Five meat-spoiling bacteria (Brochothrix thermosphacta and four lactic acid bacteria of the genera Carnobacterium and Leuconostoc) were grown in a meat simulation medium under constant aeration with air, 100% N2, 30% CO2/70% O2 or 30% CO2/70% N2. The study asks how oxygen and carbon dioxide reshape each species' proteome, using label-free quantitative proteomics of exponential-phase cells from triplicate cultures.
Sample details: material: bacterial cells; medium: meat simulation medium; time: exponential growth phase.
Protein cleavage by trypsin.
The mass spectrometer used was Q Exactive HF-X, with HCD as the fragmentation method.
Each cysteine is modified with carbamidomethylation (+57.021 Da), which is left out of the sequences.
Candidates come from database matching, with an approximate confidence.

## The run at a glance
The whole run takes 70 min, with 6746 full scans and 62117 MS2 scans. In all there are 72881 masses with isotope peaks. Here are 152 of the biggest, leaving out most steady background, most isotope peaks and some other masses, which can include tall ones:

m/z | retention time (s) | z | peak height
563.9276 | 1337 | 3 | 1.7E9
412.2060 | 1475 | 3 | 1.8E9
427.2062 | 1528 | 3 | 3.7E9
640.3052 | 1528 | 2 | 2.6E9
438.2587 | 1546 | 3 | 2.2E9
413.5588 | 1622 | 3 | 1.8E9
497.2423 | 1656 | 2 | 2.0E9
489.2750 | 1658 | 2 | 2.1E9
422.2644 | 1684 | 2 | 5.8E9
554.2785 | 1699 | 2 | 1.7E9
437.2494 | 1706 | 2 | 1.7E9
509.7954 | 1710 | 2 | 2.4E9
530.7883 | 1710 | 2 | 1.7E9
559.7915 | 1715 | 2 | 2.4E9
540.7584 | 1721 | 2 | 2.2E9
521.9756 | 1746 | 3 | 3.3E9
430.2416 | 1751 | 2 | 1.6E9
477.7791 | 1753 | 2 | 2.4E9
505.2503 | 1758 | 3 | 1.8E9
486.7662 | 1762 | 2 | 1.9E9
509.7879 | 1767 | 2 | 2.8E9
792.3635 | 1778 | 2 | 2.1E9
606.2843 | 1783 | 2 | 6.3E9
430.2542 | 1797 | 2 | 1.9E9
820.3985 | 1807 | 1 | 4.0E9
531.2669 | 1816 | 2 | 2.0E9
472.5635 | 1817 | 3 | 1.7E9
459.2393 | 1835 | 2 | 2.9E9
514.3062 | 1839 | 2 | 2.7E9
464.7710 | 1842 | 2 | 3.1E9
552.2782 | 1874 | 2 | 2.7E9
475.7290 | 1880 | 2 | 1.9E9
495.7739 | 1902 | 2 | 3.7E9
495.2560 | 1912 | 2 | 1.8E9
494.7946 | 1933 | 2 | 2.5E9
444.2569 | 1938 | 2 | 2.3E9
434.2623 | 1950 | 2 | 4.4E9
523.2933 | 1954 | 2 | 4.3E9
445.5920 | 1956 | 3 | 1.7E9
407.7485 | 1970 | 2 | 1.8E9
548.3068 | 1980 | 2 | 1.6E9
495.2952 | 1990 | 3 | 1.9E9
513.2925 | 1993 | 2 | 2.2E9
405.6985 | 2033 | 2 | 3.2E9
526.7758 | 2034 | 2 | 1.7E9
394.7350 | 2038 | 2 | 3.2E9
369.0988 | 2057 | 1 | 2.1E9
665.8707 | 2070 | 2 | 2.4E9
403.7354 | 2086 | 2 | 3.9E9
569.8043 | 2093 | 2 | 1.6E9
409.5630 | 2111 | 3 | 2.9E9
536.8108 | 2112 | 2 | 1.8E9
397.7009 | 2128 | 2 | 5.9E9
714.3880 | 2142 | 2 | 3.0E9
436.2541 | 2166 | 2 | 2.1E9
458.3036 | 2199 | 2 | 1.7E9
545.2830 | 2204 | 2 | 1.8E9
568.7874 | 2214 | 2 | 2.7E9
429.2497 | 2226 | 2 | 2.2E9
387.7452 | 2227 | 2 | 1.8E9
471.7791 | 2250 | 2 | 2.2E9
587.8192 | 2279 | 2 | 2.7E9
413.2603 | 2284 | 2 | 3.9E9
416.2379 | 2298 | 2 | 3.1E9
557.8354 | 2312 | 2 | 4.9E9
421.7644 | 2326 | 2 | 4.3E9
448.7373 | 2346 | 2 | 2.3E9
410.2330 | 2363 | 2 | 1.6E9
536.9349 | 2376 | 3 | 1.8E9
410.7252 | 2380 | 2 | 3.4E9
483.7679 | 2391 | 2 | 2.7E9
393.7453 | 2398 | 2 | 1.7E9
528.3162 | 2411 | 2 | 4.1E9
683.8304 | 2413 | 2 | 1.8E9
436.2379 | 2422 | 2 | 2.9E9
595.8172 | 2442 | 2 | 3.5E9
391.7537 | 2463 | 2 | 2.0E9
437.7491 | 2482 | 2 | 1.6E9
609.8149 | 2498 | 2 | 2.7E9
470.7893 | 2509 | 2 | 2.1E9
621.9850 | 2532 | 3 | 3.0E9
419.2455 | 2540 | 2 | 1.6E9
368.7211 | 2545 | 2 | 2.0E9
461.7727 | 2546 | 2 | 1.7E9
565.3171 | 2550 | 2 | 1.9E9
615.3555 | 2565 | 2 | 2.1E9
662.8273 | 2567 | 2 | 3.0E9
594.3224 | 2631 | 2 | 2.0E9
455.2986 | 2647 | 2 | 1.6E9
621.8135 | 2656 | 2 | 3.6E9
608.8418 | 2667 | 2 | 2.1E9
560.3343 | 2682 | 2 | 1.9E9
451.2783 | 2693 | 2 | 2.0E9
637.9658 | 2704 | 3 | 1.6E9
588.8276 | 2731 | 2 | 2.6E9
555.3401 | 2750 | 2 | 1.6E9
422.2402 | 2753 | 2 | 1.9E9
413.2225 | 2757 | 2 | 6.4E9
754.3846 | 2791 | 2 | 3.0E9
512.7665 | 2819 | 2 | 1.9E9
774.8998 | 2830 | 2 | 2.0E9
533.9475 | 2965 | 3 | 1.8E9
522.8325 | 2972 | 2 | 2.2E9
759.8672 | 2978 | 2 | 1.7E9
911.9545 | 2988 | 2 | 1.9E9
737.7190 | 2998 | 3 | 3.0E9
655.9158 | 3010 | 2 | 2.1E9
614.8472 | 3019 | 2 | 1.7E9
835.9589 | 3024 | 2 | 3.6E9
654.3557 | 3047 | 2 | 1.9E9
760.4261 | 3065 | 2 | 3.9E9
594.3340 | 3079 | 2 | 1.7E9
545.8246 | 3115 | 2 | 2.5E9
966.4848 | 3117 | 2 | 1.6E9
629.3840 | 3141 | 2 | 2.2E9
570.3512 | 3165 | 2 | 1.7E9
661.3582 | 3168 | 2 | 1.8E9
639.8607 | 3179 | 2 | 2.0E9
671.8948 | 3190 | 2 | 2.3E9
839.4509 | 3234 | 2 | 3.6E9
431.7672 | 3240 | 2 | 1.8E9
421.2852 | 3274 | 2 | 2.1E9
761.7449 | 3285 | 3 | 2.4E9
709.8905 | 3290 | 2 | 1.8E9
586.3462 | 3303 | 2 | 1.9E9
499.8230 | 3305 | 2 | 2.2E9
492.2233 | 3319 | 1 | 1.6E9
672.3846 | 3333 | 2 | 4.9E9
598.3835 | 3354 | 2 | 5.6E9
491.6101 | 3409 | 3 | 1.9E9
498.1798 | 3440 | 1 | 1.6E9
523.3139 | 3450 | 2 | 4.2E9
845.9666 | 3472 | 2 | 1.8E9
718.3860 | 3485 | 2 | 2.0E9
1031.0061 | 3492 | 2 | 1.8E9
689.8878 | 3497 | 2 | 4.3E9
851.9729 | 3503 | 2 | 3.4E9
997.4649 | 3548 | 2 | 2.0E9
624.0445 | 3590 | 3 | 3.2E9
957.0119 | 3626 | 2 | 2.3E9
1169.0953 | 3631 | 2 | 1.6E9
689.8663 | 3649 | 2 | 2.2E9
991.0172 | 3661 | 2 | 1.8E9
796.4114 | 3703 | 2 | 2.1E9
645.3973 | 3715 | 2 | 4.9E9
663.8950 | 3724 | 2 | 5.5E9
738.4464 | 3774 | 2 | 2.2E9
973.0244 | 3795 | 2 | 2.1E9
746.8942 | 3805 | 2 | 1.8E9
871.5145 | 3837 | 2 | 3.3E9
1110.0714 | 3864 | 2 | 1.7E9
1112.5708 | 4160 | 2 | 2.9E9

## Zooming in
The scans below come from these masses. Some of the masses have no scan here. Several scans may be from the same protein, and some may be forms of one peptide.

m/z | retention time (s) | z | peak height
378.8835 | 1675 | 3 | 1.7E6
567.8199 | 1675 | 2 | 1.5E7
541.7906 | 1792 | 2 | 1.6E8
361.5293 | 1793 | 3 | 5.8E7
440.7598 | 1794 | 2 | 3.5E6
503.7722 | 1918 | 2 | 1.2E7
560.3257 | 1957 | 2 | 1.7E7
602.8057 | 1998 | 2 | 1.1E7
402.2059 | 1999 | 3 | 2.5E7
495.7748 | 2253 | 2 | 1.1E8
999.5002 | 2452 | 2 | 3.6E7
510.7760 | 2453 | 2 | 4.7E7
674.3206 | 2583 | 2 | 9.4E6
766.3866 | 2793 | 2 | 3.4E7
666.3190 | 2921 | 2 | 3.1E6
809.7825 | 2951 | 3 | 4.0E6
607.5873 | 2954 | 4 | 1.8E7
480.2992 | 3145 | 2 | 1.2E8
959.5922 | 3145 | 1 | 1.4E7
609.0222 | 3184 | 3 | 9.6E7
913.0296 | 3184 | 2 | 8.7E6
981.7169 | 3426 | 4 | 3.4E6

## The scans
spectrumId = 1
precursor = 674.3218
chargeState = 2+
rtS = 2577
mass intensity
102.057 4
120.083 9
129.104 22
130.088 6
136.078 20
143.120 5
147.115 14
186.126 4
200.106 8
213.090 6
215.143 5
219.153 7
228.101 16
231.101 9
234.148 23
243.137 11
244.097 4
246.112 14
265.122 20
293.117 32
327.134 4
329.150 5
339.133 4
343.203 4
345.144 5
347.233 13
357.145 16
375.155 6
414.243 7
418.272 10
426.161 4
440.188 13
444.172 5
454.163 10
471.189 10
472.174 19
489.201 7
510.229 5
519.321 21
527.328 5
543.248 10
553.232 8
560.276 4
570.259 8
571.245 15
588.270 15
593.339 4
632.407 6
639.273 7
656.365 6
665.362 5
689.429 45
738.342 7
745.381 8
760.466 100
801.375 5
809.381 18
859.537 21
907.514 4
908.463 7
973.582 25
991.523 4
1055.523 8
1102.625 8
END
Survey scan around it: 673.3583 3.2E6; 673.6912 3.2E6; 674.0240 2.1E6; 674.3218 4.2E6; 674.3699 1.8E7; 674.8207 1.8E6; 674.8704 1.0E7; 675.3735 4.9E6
Rank 1: YEFVAVESM[+15.9949]EK (prob. 99%)
Protein: Peptidase T (pepT, A0A2R8A0R2)
Annotation: 293.117 [b2] | 129.104 [y1-18] | 136.078 [imm Y] | 265.122 [a2] | 809.381 [y7] | 147.115 [y1] | 440.188 [b3] | 120.083 [imm F] | 1055.523 [y9] | 745.381 [y7-64] | 738.342 [y6] | 639.273 [y5] | 130.088 [y1-17] | 510.229 [y4] | 991.523 [y9-64] | 102.057 [imm E]

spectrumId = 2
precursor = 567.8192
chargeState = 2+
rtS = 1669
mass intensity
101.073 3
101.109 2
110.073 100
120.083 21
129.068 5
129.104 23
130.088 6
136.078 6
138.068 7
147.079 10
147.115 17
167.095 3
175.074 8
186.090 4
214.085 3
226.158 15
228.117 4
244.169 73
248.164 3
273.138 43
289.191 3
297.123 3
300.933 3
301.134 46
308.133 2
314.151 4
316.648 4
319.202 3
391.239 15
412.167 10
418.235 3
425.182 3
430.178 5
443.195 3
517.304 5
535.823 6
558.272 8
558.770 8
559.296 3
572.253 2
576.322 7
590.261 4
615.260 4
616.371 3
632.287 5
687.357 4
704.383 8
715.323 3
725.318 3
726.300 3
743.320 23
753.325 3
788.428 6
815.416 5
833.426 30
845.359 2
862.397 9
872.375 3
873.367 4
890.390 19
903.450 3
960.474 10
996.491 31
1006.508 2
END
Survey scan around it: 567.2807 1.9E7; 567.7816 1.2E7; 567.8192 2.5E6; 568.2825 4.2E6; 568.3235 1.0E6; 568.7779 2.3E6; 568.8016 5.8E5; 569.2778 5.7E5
Rank 1: KEM[+15.9949]IQGIATK (prob. 90%)
Protein: Peptidase T (pepT, A0A2R8A0R2)
Annotation: 147.115 [y1] | 130.088 [y1-17] | 248.164 [y2] | 559.296 [precursor-17^2] | 319.202 [y3] | 101.109 [a1] | 1006.508 [y9]

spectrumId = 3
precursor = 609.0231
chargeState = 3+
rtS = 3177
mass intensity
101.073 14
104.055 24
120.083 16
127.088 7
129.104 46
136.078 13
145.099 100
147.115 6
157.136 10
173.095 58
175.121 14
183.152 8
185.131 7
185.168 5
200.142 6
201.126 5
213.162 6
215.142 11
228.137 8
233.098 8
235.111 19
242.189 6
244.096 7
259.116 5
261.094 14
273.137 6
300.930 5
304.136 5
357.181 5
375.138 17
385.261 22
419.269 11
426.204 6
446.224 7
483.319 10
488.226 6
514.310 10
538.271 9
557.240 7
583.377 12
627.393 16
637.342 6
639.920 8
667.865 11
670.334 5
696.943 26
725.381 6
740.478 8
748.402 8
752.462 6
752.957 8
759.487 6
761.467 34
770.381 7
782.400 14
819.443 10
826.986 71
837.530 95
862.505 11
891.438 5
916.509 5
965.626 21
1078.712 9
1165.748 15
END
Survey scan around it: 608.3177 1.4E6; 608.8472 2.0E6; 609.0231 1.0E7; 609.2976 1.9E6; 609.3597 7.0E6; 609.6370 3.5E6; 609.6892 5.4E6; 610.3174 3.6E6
Rank 1: TAMENLSIKPIIEPIR (prob. 99%)
Protein: Peptidase T (pepT, A0A2R8A0R2)
Annotation: 145.099 [a2] | 837.530 [y7] | 826.986 [y14^2] | 173.095 [b2] | 761.467 [y13^2] | 696.943 [y12^2] | 104.055 [imm M] | 385.261 [y3] | 965.626 [y8] | 375.138 [int(MEN)] | 627.393 [y5] | 1165.748 [y10] | 175.121 [y1] | 261.094 [int(ME)] | 583.377 [y10^2] | 862.505 [y15^2] | 419.269 [y7^2] | 514.310 [y4] | 483.319 [y8^2] | 1078.712 [y9] | 752.957 [y13-17^2] | 228.137 [int(NL)] | 639.920 [y11^2] | 740.478 [y6] | 233.098 [int(ME-28)] | 244.096 [int(EN)] | 200.142 [int(NL-28)] | 752.462 [y13-18^2] | 488.226 [int(MENL)] | 242.189 [int(IK)] | 304.136 [b3] | 201.126 [int(LS)] | 357.181 [int(ENL)]

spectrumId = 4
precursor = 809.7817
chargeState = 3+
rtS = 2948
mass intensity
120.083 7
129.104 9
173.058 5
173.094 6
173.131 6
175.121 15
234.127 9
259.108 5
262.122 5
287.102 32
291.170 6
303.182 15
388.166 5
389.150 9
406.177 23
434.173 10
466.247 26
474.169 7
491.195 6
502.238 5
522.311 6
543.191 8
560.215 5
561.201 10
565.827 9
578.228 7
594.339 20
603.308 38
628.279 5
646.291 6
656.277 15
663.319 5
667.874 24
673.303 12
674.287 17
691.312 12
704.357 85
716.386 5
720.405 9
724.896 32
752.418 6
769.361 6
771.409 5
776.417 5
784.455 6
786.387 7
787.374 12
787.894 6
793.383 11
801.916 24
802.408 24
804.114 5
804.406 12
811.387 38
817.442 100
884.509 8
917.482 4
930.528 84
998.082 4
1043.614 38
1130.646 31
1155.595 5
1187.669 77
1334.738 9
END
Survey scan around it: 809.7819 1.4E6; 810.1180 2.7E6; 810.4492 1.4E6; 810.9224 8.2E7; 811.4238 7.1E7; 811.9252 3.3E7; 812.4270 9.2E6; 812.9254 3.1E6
Relative to scan 3, the neutral mass is about 602.28 Da heavier. Shared peaks include that scan's b2. Shifted by that mass, divided by the ion's charge: that scan's y7^2 to 720.405 (y14^2 here), y8^2 to 784.455 (y15^2 here), y10^2 to 884.509 (y17^2 here), y12^2 to 998.082 (y19^2 here).
Rank 1: TAMENLSIKPIIEPIRGGTDGSK (prob. 90%)
Protein: Peptidase T (pepT, A0A2R8A0R2)
Annotation: 720.405 [y14^2] | 129.104 [y1-18] | 884.509 [y17^2] | 291.170 [y3] | 784.455 [y15^2] | 173.094 [b2] | 752.418 [y21^3] | 998.082 [y19^2]

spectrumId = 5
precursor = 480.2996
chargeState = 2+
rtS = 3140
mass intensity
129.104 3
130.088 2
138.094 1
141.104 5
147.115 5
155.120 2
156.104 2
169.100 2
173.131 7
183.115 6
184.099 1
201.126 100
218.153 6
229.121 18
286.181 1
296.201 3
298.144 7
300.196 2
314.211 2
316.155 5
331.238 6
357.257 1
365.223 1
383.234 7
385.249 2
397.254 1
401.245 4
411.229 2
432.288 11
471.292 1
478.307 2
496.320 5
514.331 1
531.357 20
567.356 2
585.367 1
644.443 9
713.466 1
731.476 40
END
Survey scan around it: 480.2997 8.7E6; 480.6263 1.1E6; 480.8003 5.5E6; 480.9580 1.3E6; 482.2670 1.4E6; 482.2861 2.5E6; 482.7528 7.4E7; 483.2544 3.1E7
Rank 1: DLSIVTLAK (prob. 99%)
Protein: Peptidase T (pepT, A0A2R8A0R2)
Annotation: 201.126 [a2] | 731.476 [y7] | 531.357 [y5] | 229.121 [b2] | 432.288 [y4] | 644.443 [y6] | 298.144 [b3-18] | 218.153 [y2] | 331.238 [y3] | 316.155 [b3] | 147.115 [y1] | 401.245 [int(SIVT)] | 129.104 [y1-18] | 130.088 [y1-17] | 300.196 [int(SIV)] | 314.211 [y3-17] | 385.249 [int(VTLA)] | 411.229 [b4-18] | 471.292 [precursor-18^2] | 514.331 [y5-17] | 713.466 [y7-18] | 286.181 [int(TLA)]

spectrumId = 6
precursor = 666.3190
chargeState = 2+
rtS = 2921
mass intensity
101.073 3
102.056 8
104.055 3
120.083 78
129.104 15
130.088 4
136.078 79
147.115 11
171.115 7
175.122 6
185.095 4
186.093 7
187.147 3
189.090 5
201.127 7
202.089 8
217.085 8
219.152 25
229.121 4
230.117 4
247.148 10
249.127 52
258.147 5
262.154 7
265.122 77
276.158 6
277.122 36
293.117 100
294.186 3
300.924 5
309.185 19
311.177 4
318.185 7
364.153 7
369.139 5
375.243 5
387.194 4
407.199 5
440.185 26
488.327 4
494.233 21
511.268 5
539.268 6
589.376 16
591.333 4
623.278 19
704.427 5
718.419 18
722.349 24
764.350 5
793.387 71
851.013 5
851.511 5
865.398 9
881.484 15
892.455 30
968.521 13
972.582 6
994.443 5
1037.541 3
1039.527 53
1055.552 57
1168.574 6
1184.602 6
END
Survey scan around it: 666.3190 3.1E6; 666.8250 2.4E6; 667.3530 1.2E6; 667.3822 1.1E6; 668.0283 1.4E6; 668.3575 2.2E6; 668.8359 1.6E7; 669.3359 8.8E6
Against scan 1, this peptide measures about 16.01 Da lighter. Shared peaks include scan 1's b2, b3 and y1. Shifted by that mass: scan 1's y4 to 494.233, y5 to 623.278, y6 to 722.349, y7 to 793.387, y9 to 1039.527.
Rank 1: YEFVAVESMEK (prob. 90%)
Protein: Peptidase T (pepT, A0A2R8A0R2)
Annotation: 293.117 [b2] | 136.078 [imm Y] | 120.083 [imm F] | 265.122 [a2] | 793.387 [y7] | 1039.527 [y9] | 892.455 [y8] | 440.185 [b3] | 219.152 [int(FV-28)] | 722.349 [y6] | 494.233 [y4] | 623.278 [y5] | 129.104 [y1-18] | 147.115 [y1] | 247.148 [int(FV)] | 102.056 [imm E] | 217.085 [int(ES)] | 171.115 [int(VA)] | 201.127 [int(VE-28)] | 318.185 [int(FVA)] | 1168.574 [y10] | 276.158 [y2] | 407.199 [y3] | 258.147 [y2-18] | 189.090 [int(ES-28)] | 130.088 [y1-17] | 387.194 [int(AVES)] | 229.121 [int(VE)] | 104.055 [imm M]
Likely also present: FESSYETLLSR, 2+, precursor 666.34. Ions: 175.122 [y1] | 262.154 [y2] | 277.122 [b2] | 364.153 [b3] | 375.243 [y3] | 488.327 [y4] | 589.376 [y5] | 718.419 [y6] | 881.484 [y7] | 968.521 [y8] | 1055.552 [y9] | 1184.602 [y10]

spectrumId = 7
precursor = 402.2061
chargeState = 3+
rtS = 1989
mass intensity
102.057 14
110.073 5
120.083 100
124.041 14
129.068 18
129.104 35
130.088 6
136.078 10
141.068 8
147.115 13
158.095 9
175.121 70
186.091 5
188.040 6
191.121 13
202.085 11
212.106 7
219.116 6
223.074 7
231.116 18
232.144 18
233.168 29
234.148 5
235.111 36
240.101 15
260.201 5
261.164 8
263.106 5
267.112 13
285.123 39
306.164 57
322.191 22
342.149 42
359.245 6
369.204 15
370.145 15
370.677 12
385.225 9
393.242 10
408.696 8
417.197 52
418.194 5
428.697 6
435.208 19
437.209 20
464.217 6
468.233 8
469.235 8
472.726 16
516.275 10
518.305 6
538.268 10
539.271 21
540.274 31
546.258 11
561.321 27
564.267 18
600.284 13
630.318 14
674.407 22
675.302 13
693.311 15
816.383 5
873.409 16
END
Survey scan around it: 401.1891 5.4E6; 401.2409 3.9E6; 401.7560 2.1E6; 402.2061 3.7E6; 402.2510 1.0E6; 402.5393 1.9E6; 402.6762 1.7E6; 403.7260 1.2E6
Rank 1: IFAGGENFHGR (prob. 99%)
Protein: Peptidase T (pepT, A0A2R8A0R2)
Annotation: 120.083 [imm F] | 175.121 [y1] | 233.168 [a2] | 437.209 [y8^2] | 232.144 [y2] | 472.726 [y9^2] | 873.409 [y8] | 369.204 [y3] | 102.057 [imm E] | 630.318 [y5] | 546.258 [y10^2] | 516.275 [y4] | 158.095 [y1-17] | 408.696 [y7^2] | 261.164 [b2] | 428.697 [y8-17^2] | 464.217 [y9-17^2] | 816.383 [y7] | 186.091 [int(AGG)] | 110.073 [imm H]

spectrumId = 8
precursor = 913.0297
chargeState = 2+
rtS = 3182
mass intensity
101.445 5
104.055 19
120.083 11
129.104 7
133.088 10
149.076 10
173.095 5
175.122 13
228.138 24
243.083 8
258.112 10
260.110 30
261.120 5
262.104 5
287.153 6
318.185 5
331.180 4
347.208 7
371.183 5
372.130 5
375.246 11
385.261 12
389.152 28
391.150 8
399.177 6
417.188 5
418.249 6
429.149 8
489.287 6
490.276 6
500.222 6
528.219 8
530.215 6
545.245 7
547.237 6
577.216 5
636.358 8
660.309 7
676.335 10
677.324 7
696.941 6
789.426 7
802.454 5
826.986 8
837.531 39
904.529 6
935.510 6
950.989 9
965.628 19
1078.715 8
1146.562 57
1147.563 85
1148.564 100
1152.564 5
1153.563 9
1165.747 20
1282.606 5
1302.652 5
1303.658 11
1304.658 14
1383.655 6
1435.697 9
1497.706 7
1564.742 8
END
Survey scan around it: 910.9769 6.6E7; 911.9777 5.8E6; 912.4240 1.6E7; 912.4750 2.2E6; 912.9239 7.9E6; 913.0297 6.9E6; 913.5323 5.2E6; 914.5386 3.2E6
The same neutral mass as scan 3, at another charge and at about the same time. Shared peaks include that scan's y1, y3, y7, y8, y9, y10, y12^2 and y14^2.
Rank 1: TAMENLSIKPIIEPIR (prob. 99%)
Protein: Peptidase T (pepT, A0A2R8A0R2)
Annotation: 837.531 [y7] | 1165.747 [y10] | 104.055 [imm M] | 965.628 [y8] | 175.122 [y1] | 385.261 [y3] | 1078.715 [y9] | 826.986 [y14^2] | 660.309 [b6] | 696.941 [y12^2] | 173.095 [b2]
Likely also present: INVNTECQEVFAAATR, 2+, precursor 911.95. Ions: 228.138 [b2] | 347.208 [y3] | 418.249 [y4] | 489.287 [y5] | 636.358 [y6] | 1152.564 [y10]

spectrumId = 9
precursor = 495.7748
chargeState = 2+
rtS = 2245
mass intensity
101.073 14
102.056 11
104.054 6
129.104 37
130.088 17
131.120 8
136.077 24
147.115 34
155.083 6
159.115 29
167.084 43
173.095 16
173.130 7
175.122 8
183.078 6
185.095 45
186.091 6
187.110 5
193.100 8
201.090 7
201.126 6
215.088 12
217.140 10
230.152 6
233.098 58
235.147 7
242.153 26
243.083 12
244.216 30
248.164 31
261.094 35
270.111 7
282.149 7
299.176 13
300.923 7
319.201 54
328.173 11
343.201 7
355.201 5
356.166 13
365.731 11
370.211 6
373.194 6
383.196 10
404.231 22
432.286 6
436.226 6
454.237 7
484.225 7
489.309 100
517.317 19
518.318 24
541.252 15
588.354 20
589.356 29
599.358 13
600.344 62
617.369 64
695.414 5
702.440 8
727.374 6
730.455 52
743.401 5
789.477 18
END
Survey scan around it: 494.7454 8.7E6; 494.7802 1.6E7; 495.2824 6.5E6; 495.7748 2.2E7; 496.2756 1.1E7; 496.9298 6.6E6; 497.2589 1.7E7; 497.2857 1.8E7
Against scan 2, this peptide measures about 144.09 Da lighter. Recurring here: scan 2's y1, y2 and y3.
Rank 1: EMIQGIATK (prob. 99%)
Protein: Peptidase T (pepT, A0A2R8A0R2)
Annotation: 489.309 [y5] | 617.369 [y6] | 600.344 [y6-17] | 233.098 [a2] | 319.201 [y3] | 730.455 [y7] | 129.104 [y1-18] | 261.094 [b2] | 147.115 [y1] | 248.164 [y2] | 242.153 [int(IQ)] | 130.088 [y1-17] | 173.095 [int(AT)] | 541.252 [b5-18] | 101.073 [imm Q] | 356.166 [b3-18] | 299.176 [int(IQG)] | 599.358 [y6-18] | 243.083 [b2-18] | 365.731 [y7^2] | 102.056 [a1] | 343.201 [int(GIAT)] | 484.225 [b4-18] | 373.194 [int(MIQ)] | 432.286 [y4] | 370.211 [int(QGIA)] | 155.083 [int(AT-18)] | 104.054 [imm M] | 186.091 [int(QG)] | 230.152 [y2-18]

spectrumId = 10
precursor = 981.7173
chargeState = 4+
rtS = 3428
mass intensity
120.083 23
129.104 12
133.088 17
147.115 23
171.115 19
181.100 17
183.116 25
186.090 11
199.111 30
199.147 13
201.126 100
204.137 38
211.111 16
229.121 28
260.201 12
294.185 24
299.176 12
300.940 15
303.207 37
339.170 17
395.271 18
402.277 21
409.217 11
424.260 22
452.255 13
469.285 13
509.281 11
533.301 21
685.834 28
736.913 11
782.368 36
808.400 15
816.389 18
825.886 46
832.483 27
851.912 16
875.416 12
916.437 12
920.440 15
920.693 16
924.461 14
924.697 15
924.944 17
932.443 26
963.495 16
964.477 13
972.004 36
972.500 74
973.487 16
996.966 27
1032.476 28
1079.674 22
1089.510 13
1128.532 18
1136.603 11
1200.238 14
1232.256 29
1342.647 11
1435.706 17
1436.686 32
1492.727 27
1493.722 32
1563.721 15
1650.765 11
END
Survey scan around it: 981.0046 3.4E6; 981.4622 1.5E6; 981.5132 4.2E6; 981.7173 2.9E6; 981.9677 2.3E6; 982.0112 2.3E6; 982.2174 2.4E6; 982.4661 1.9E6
Rank 1: EVPTIGFIAHMDTADFNAENVSPQFHENYDGSEIK via the M+1 peak (prob. 90%)
Protein: Peptidase T (pepT, A0A2R8A0R2)
Annotation: 201.126 [a2] | 825.886 [y14^2] | 782.368 [y13^2] | 1232.256 [y33^3] | 229.121 [b2] | 1032.476 [y18^2] | 996.966 [y17^2] | 932.443 [y16^2] | 147.115 [y1] | 120.083 [imm F] | 533.301 [y5] | 1128.532 [b21-17^2] | 211.111 [b2-18] | 1563.721 [y13] | 1089.510 [y19^2] | 129.104 [y1-18] | 875.416 [y15^2] | 260.201 [y2] | 409.217 [b4-18] | 1650.765 [y14]

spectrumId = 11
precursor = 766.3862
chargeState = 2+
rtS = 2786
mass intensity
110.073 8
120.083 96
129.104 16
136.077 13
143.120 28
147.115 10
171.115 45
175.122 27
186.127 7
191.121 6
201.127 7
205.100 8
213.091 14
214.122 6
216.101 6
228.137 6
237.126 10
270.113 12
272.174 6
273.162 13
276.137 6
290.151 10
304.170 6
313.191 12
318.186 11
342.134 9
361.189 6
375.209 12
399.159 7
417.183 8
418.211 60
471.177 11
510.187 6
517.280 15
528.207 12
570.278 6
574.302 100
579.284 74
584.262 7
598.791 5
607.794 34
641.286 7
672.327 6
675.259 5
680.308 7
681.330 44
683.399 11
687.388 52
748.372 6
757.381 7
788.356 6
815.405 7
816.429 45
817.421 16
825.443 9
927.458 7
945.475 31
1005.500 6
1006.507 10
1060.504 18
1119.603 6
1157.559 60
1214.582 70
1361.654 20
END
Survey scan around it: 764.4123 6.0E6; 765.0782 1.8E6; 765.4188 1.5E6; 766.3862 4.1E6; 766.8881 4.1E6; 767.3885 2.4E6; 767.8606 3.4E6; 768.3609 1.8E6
Rank 1: VAFGPDEEIGVGADR (prob. 99%)
Protein: Peptidase T (pepT, A0A2R8A0R2)
Annotation: 574.302 [y6] | 120.083 [imm F] | 579.284 [y11^2] | 1214.582 [y12] | 1157.559 [y11] | 418.211 [y4] | 687.388 [y7] | 171.115 [b2] | 816.429 [y8] | 681.330 [y13^2] | 607.794 [y12^2] | 945.475 [y9] | 143.120 [a2] | 175.122 [y1] | 1361.654 [y13] | 1060.504 [y10] | 517.280 [y5] | 213.091 [int(PD)] | 270.113 [int(GPD)] | 375.209 [b4] | 318.186 [b3] | 471.177 [int(PDEE)] | 290.151 [y2] | 342.134 [int(PDE)] | 417.183 [int(FGPD)] | 205.100 [int(FG)] | 399.159 [int(GPDE)] | 641.286 [int(PDEEIG)] | 584.262 [int(PDEEI)] | 757.381 [precursor-18^2] | 927.458 [y9-18] | 672.327 [y13-18^2] | 276.137 [int(AFG)] | 570.278 [y11-18^2] | 361.189 [y3] | 214.122 [int(GVG)] | 228.137 [int(VGA)] | 598.791 [y12-18^2]

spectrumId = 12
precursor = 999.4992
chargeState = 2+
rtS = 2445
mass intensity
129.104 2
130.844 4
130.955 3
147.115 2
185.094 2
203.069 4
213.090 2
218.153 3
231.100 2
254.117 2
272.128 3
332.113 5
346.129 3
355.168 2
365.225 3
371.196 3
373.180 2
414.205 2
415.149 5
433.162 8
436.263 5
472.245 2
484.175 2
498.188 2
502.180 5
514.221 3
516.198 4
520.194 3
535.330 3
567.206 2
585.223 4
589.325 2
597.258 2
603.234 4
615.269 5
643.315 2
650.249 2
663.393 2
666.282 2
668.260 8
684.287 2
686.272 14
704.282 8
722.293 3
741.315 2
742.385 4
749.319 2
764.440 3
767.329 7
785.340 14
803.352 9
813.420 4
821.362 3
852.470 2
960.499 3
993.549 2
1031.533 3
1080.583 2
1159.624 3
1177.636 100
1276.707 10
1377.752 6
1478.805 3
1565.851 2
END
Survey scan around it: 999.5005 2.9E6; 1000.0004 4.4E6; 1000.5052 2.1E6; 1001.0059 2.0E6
Rank 1: SDETSTTVPSTQTQVAFAK (prob. 99%)
Protein: Peptidase T (pepT, A0A2R8A0R2)
Annotation: 1177.636 [y11] | 1276.707 [y12] | 803.352 [b8-18] | 433.162 [b4] | 704.282 [b7-18] | 1377.752 [y13] | 502.180 [b5-18] | 332.113 [b3] | 415.149 [b4-18] | 436.263 [y4] | 603.234 [b6-18] | 203.069 [b2] | 218.153 [y2] | 520.194 [b5] | 535.330 [y5] | 365.225 [y3] | 1478.805 [y14] | 1159.624 [y11-18] | 821.362 [b8] | 764.440 [y7] | 722.293 [b7] | 346.129 [int(DET)] | 1080.583 [y10] | 643.315 [int(PSTQTQ)] | 147.115 [y1] | 589.325 [y11^2] | 231.100 [int(ET)] | 993.549 [y9] | 1565.851 [y15] | 213.090 [int(ET-18)] | 414.205 [int(PSTQ)] | 129.104 [y1-18] | 185.094 [int(PS)] | 663.393 [y6]

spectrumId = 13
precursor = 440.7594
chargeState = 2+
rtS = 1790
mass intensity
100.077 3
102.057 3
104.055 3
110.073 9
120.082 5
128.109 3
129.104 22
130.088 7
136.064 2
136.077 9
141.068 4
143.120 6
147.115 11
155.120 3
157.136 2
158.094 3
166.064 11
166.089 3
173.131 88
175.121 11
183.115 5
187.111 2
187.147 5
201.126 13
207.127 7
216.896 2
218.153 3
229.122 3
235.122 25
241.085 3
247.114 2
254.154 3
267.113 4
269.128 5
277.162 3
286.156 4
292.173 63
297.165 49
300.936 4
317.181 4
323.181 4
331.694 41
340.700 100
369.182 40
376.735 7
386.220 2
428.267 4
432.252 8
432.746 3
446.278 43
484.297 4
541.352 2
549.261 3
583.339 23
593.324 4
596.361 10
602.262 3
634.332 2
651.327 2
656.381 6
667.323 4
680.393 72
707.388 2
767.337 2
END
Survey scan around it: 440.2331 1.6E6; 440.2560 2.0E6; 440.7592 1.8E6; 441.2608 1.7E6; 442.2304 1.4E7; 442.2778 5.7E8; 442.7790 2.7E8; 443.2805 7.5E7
Rank 1: SIPHGTIR (prob. 95%)
Protein: Peptidase T (pepT, A0A2R8A0R2)
Annotation: 340.700 [y6^2] | 173.131 [a2] | 680.393 [y6] | 292.173 [y5^2] | 446.278 [y4] | 331.694 [y6-18^2] | 235.122 [int(PH)] | 583.339 [y5] | 201.126 [b2] | 175.121 [y1] | 110.073 [imm H] | 207.127 [int(PH-28)] | 183.115 [b2-18] | 428.267 [y4-18] | 158.094 [y1-17]

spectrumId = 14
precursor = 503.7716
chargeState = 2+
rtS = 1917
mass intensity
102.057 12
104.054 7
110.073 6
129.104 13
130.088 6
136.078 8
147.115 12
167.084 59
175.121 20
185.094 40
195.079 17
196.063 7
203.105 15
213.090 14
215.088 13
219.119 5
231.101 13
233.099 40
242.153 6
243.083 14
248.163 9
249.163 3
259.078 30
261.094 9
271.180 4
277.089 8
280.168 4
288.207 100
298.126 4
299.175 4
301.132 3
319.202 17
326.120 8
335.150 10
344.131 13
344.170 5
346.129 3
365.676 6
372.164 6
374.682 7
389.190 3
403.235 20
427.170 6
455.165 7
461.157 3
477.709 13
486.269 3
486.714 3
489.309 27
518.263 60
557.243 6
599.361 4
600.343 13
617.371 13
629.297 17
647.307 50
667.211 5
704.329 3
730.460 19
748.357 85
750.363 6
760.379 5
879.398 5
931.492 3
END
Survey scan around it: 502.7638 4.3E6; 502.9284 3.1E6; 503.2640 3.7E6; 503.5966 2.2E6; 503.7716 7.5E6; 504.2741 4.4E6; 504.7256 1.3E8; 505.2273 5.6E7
Compared with scan 9, this peptide measures about 15.99 Da heavier. Shared peaks include that scan's y1, y2, y3, y5, y6 and y7. Shifted by that mass: that scan's b2 to 277.089.
Rank 1: EM[+15.9949]IQGIATK (prob. 99%)
Protein: Peptidase T (pepT, A0A2R8A0R2)
Annotation: 259.078 [b2-18] | 489.309 [y5] | 730.460 [y7] | 319.202 [y3] | 213.090 [b2-64] | 129.104 [y1-18] | 617.371 [y6] | 600.343 [y6-17] | 147.115 [y1] | 102.057 [a1] | 248.163 [y2] | 277.089 [b2] | 104.054 [imm M] | 372.164 [b3-18] | 130.088 [y1-17] | 557.243 [b5-18] | 599.361 [y6-18]

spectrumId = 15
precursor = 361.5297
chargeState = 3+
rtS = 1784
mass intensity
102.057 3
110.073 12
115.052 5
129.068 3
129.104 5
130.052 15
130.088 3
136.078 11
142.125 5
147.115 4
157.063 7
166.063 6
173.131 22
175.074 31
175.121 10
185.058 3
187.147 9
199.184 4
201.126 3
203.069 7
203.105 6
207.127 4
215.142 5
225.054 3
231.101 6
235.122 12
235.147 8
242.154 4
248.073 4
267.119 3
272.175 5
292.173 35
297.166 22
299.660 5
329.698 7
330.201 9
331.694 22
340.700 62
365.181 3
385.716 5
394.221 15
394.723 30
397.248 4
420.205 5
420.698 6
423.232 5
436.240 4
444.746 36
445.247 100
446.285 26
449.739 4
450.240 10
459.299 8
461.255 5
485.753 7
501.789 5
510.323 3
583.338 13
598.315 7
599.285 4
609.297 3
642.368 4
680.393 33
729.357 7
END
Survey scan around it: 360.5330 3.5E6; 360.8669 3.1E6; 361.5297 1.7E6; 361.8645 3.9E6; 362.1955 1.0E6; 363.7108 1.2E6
Relative to scan 13, this peptide measures about 202.06 Da heavier. The two peak together, so the shorter may have broken off the longer in the ion source. The peaks in common include scan 13's y1, y5, y5^2, y6 and y6^2.
Rank 1: DSSIPHGTIR (prob. 90%)
Protein: Peptidase T (pepT, A0A2R8A0R2)
Annotation: 340.700 [y6^2] | 292.173 [y5^2] | 680.393 [y6] | 175.074 [a2] | 331.694 [y6-18^2] | 583.338 [y5] | 110.073 [imm H] | 175.121 [y1] | 203.069 [b2] | 185.058 [b2-18]

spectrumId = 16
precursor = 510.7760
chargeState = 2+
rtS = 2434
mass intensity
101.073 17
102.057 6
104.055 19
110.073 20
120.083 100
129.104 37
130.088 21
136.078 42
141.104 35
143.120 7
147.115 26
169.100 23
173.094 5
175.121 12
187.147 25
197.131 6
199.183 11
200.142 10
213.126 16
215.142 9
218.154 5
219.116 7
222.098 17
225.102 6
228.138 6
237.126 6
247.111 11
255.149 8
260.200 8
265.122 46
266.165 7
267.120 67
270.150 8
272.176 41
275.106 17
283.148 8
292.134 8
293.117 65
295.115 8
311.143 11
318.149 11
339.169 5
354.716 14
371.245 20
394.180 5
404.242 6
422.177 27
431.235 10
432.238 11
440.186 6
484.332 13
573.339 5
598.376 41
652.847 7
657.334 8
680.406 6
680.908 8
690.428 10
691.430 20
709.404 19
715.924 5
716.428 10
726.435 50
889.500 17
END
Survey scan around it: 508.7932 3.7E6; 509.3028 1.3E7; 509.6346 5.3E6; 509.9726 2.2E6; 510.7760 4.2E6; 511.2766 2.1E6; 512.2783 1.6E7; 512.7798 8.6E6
Rank 1: MYQNLVPR (prob. 99%)
Protein: Peptidase T (pepT, A0A2R8A0R2)
Annotation: 267.120 [a2] | 726.435 [y6] | 136.078 [imm Y] | 272.176 [y2] | 598.376 [y5] | 371.245 [y3] | 104.055 [imm M] | 709.404 [y6-17] | 101.073 [imm Q] | 889.500 [y7] | 484.332 [y4] | 175.121 [y1] | 295.115 [b2] | 255.149 [y2-17]

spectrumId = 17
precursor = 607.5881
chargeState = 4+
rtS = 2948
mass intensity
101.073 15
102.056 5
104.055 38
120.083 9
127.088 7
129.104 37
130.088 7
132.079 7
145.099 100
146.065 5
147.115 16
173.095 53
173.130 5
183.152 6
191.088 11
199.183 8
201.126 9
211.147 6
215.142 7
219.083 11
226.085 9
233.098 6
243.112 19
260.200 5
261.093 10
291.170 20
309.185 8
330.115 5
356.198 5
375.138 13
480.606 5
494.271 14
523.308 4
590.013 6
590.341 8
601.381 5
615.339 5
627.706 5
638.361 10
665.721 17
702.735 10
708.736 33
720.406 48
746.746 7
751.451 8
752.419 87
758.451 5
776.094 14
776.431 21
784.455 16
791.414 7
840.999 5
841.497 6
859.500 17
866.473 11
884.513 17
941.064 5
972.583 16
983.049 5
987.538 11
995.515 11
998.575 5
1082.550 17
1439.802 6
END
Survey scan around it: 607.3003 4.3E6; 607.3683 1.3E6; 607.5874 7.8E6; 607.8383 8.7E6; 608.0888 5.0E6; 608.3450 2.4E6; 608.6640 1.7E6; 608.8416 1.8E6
Same neutral mass as scan 4, in a different charge state and at about the same time. The peaks in common include scan 4's b2, y3, y14^2, y15^2, y17^2 and y21^3.
Rank 1: TAMENLSIKPIIEPIRGGTDGSK (prob. 99%)
Protein: Peptidase T (pepT, A0A2R8A0R2)
Annotation: 145.099 [a2] | 752.419 [y21^3] | 173.095 [b2] | 720.406 [y14^2] | 104.055 [imm M] | 129.104 [y1-18] | 708.736 [y20^3] | 776.431 [y22^3 iso1] | 291.170 [y3] | 884.513 [y17^2] | 665.721 [y19^3] | 147.115 [y1] | 784.455 [y15^2] | 494.271 [y10^2] | 776.094 [y22^3] | 375.138 [int(MEN)] | 987.538 [y10] | 261.093 [int(ME)] | 201.126 [int(LS)] | 130.088 [y1-17] | 841.497 [y16^2 iso1] | 233.098 [int(ME-28)] | 183.152 [int(PI-28)] | 211.147 [int(PI)] | 1439.802 [y14] | 590.013 [y17^3] | 173.130 [int(LS-28)] | 615.339 [y12^2] | 840.999 [y16^2] | 480.606 [y14^3] | 627.706 [y18^3] | 102.056 [imm E] | 941.064 [y18^2] | 523.308 [y15^3]
Likely also present: MSEDLTNYLK, 2+, precursor 607.30. Ions: 219.083 [b2] | 260.200 [y2] | 638.361 [y5] | 866.473 [y7] | 995.515 [y8] | 1082.550 [y9]

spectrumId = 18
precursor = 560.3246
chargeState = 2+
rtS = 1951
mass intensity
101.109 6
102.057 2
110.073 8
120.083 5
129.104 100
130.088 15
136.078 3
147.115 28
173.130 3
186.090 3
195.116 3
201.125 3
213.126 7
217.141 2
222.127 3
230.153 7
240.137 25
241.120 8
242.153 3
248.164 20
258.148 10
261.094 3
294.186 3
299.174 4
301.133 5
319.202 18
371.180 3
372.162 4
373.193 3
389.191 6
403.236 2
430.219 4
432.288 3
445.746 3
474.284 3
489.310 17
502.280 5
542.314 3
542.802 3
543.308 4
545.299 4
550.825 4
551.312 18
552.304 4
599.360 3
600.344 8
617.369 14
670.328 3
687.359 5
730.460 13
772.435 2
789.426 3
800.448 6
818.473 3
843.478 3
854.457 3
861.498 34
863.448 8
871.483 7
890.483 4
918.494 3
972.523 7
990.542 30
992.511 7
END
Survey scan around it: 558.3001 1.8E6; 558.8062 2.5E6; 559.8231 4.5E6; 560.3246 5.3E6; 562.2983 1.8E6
Rank 1: KEMIQGIATK via the M+1 peak (prob. 99%)
Protein: Peptidase T (pepT, A0A2R8A0R2)
Annotation: 129.104 [y1-18] | 861.498 [y8] | 990.542 [y9] | 147.115 [y1] | 240.137 [b2-18] | 248.164 [y2] | 551.312 [precursor-17^2] | 319.202 [y3] | 489.310 [y5] | 130.088 [y1-17] | 617.369 [y6] | 730.460 [y7] | 258.148 [b2] | 241.120 [b2-17] | 600.344 [y6-17] | 972.523 [b9] | 230.153 [a2] | 871.483 [b8] | 101.109 [a1] | 800.448 [b7] | 389.191 [b3] | 502.280 [b4] | 687.359 [b6] | 299.174 [int(IQG)] | 430.219 [int(MIQG)] | 372.162 [b3-17] | 371.180 [b3-18] | 186.090 [int(QG)] | 670.328 [b6-17] | 242.153 [int(IQ)] | 261.094 [int(EM)] | 474.284 [a4] | 599.360 [y6-18] | 432.288 [y4] | 373.193 [int(MIQ)] | 854.457 [b8-17] | 102.057 [imm E]

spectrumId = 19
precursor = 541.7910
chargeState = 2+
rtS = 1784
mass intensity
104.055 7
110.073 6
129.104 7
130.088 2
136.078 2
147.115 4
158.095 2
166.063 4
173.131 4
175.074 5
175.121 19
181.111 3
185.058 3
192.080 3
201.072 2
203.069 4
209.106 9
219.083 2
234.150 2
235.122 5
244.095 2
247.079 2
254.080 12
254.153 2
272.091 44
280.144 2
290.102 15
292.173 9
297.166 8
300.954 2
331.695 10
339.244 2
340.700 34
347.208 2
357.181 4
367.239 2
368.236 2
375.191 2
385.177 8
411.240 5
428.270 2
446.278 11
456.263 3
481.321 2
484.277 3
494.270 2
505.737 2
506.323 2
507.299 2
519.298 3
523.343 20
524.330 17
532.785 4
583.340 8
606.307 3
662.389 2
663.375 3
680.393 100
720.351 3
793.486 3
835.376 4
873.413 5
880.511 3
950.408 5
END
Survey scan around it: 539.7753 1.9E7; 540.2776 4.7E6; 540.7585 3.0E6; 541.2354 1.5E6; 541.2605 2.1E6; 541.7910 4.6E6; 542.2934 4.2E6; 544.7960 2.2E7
Same neutral mass as scan 15, in a different charge state and at about the same time. Shared peaks include that scan's b2, y1, y5, y5^2, y6 and y6^2.
Rank 1: DSSIPHGTIR (prob. 99%)
Protein: Peptidase T (pepT, A0A2R8A0R2)
Annotation: 680.393 [y6] | 272.091 [b3-18] | 340.700 [y6^2] | 175.121 [y1] | 290.102 [b3] | 446.278 [y4] | 331.695 [y6-18^2] | 292.173 [y5^2] | 583.340 [y5] | 385.177 [b4-18] | 110.073 [imm H] | 235.122 [int(PH)] | 175.074 [a2] | 203.069 [b2] | 532.785 [precursor-18^2] | 185.058 [b2-18] | 880.511 [y8] | 484.277 [y9^2] | 793.486 [y7] | 428.270 [y4-18] | 158.095 [y1-17] | 662.389 [y6-18]

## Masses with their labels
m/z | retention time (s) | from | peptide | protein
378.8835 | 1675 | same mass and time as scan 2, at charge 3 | KEM[+15.9949]IQGIATK | pepT
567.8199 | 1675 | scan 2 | KEM[+15.9949]IQGIATK | pepT
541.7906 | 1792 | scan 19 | DSSIPHGTIR | pepT
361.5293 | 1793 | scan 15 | DSSIPHGTIR | pepT
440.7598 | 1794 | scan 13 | SIPHGTIR | pepT
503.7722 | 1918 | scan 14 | EM[+15.9949]IQGIATK | pepT
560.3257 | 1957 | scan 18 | KEMIQGIATK via the M+1 peak | pepT
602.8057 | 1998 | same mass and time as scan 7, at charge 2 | IFAGGENFHGR | pepT
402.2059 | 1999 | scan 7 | IFAGGENFHGR | pepT
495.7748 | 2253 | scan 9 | EMIQGIATK | pepT
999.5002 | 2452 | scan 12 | SDETSTTVPSTQTQVAFAK | pepT
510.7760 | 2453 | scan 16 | MYQNLVPR | pepT
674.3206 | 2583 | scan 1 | YEFVAVESM[+15.9949]EK | pepT
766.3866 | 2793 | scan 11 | VAFGPDEEIGVGADR | pepT
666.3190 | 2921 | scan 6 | YEFVAVESMEK | pepT
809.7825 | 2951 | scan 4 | TAMENLSIKPIIEPIRGGTDGSK | pepT
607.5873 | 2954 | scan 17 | TAMENLSIKPIIEPIRGGTDGSK | pepT
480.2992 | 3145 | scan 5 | DLSIVTLAK | pepT
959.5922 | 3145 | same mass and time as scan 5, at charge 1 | DLSIVTLAK | pepT
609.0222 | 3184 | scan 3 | TAMENLSIKPIIEPIR | pepT
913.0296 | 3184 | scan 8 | TAMENLSIKPIIEPIR | pepT
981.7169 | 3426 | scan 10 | EVPTIGFIAHMDTADFNAENVSPQFHENYDGSEIK via the M+1 peak | pepT

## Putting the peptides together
- Scans 1, 2, 3, 4, 5, 6, 7, 8, 9, 10, 11, 12, 13, 14, 15, 16, 17, 18 and 19: 13 peptides of Peptidase T (pepT, A0A2R8A0R2). These scans cover residues 1-8, 19-37, 71-105, 160-184, 294-303, 331-362 and 373-394 of its 408 residues.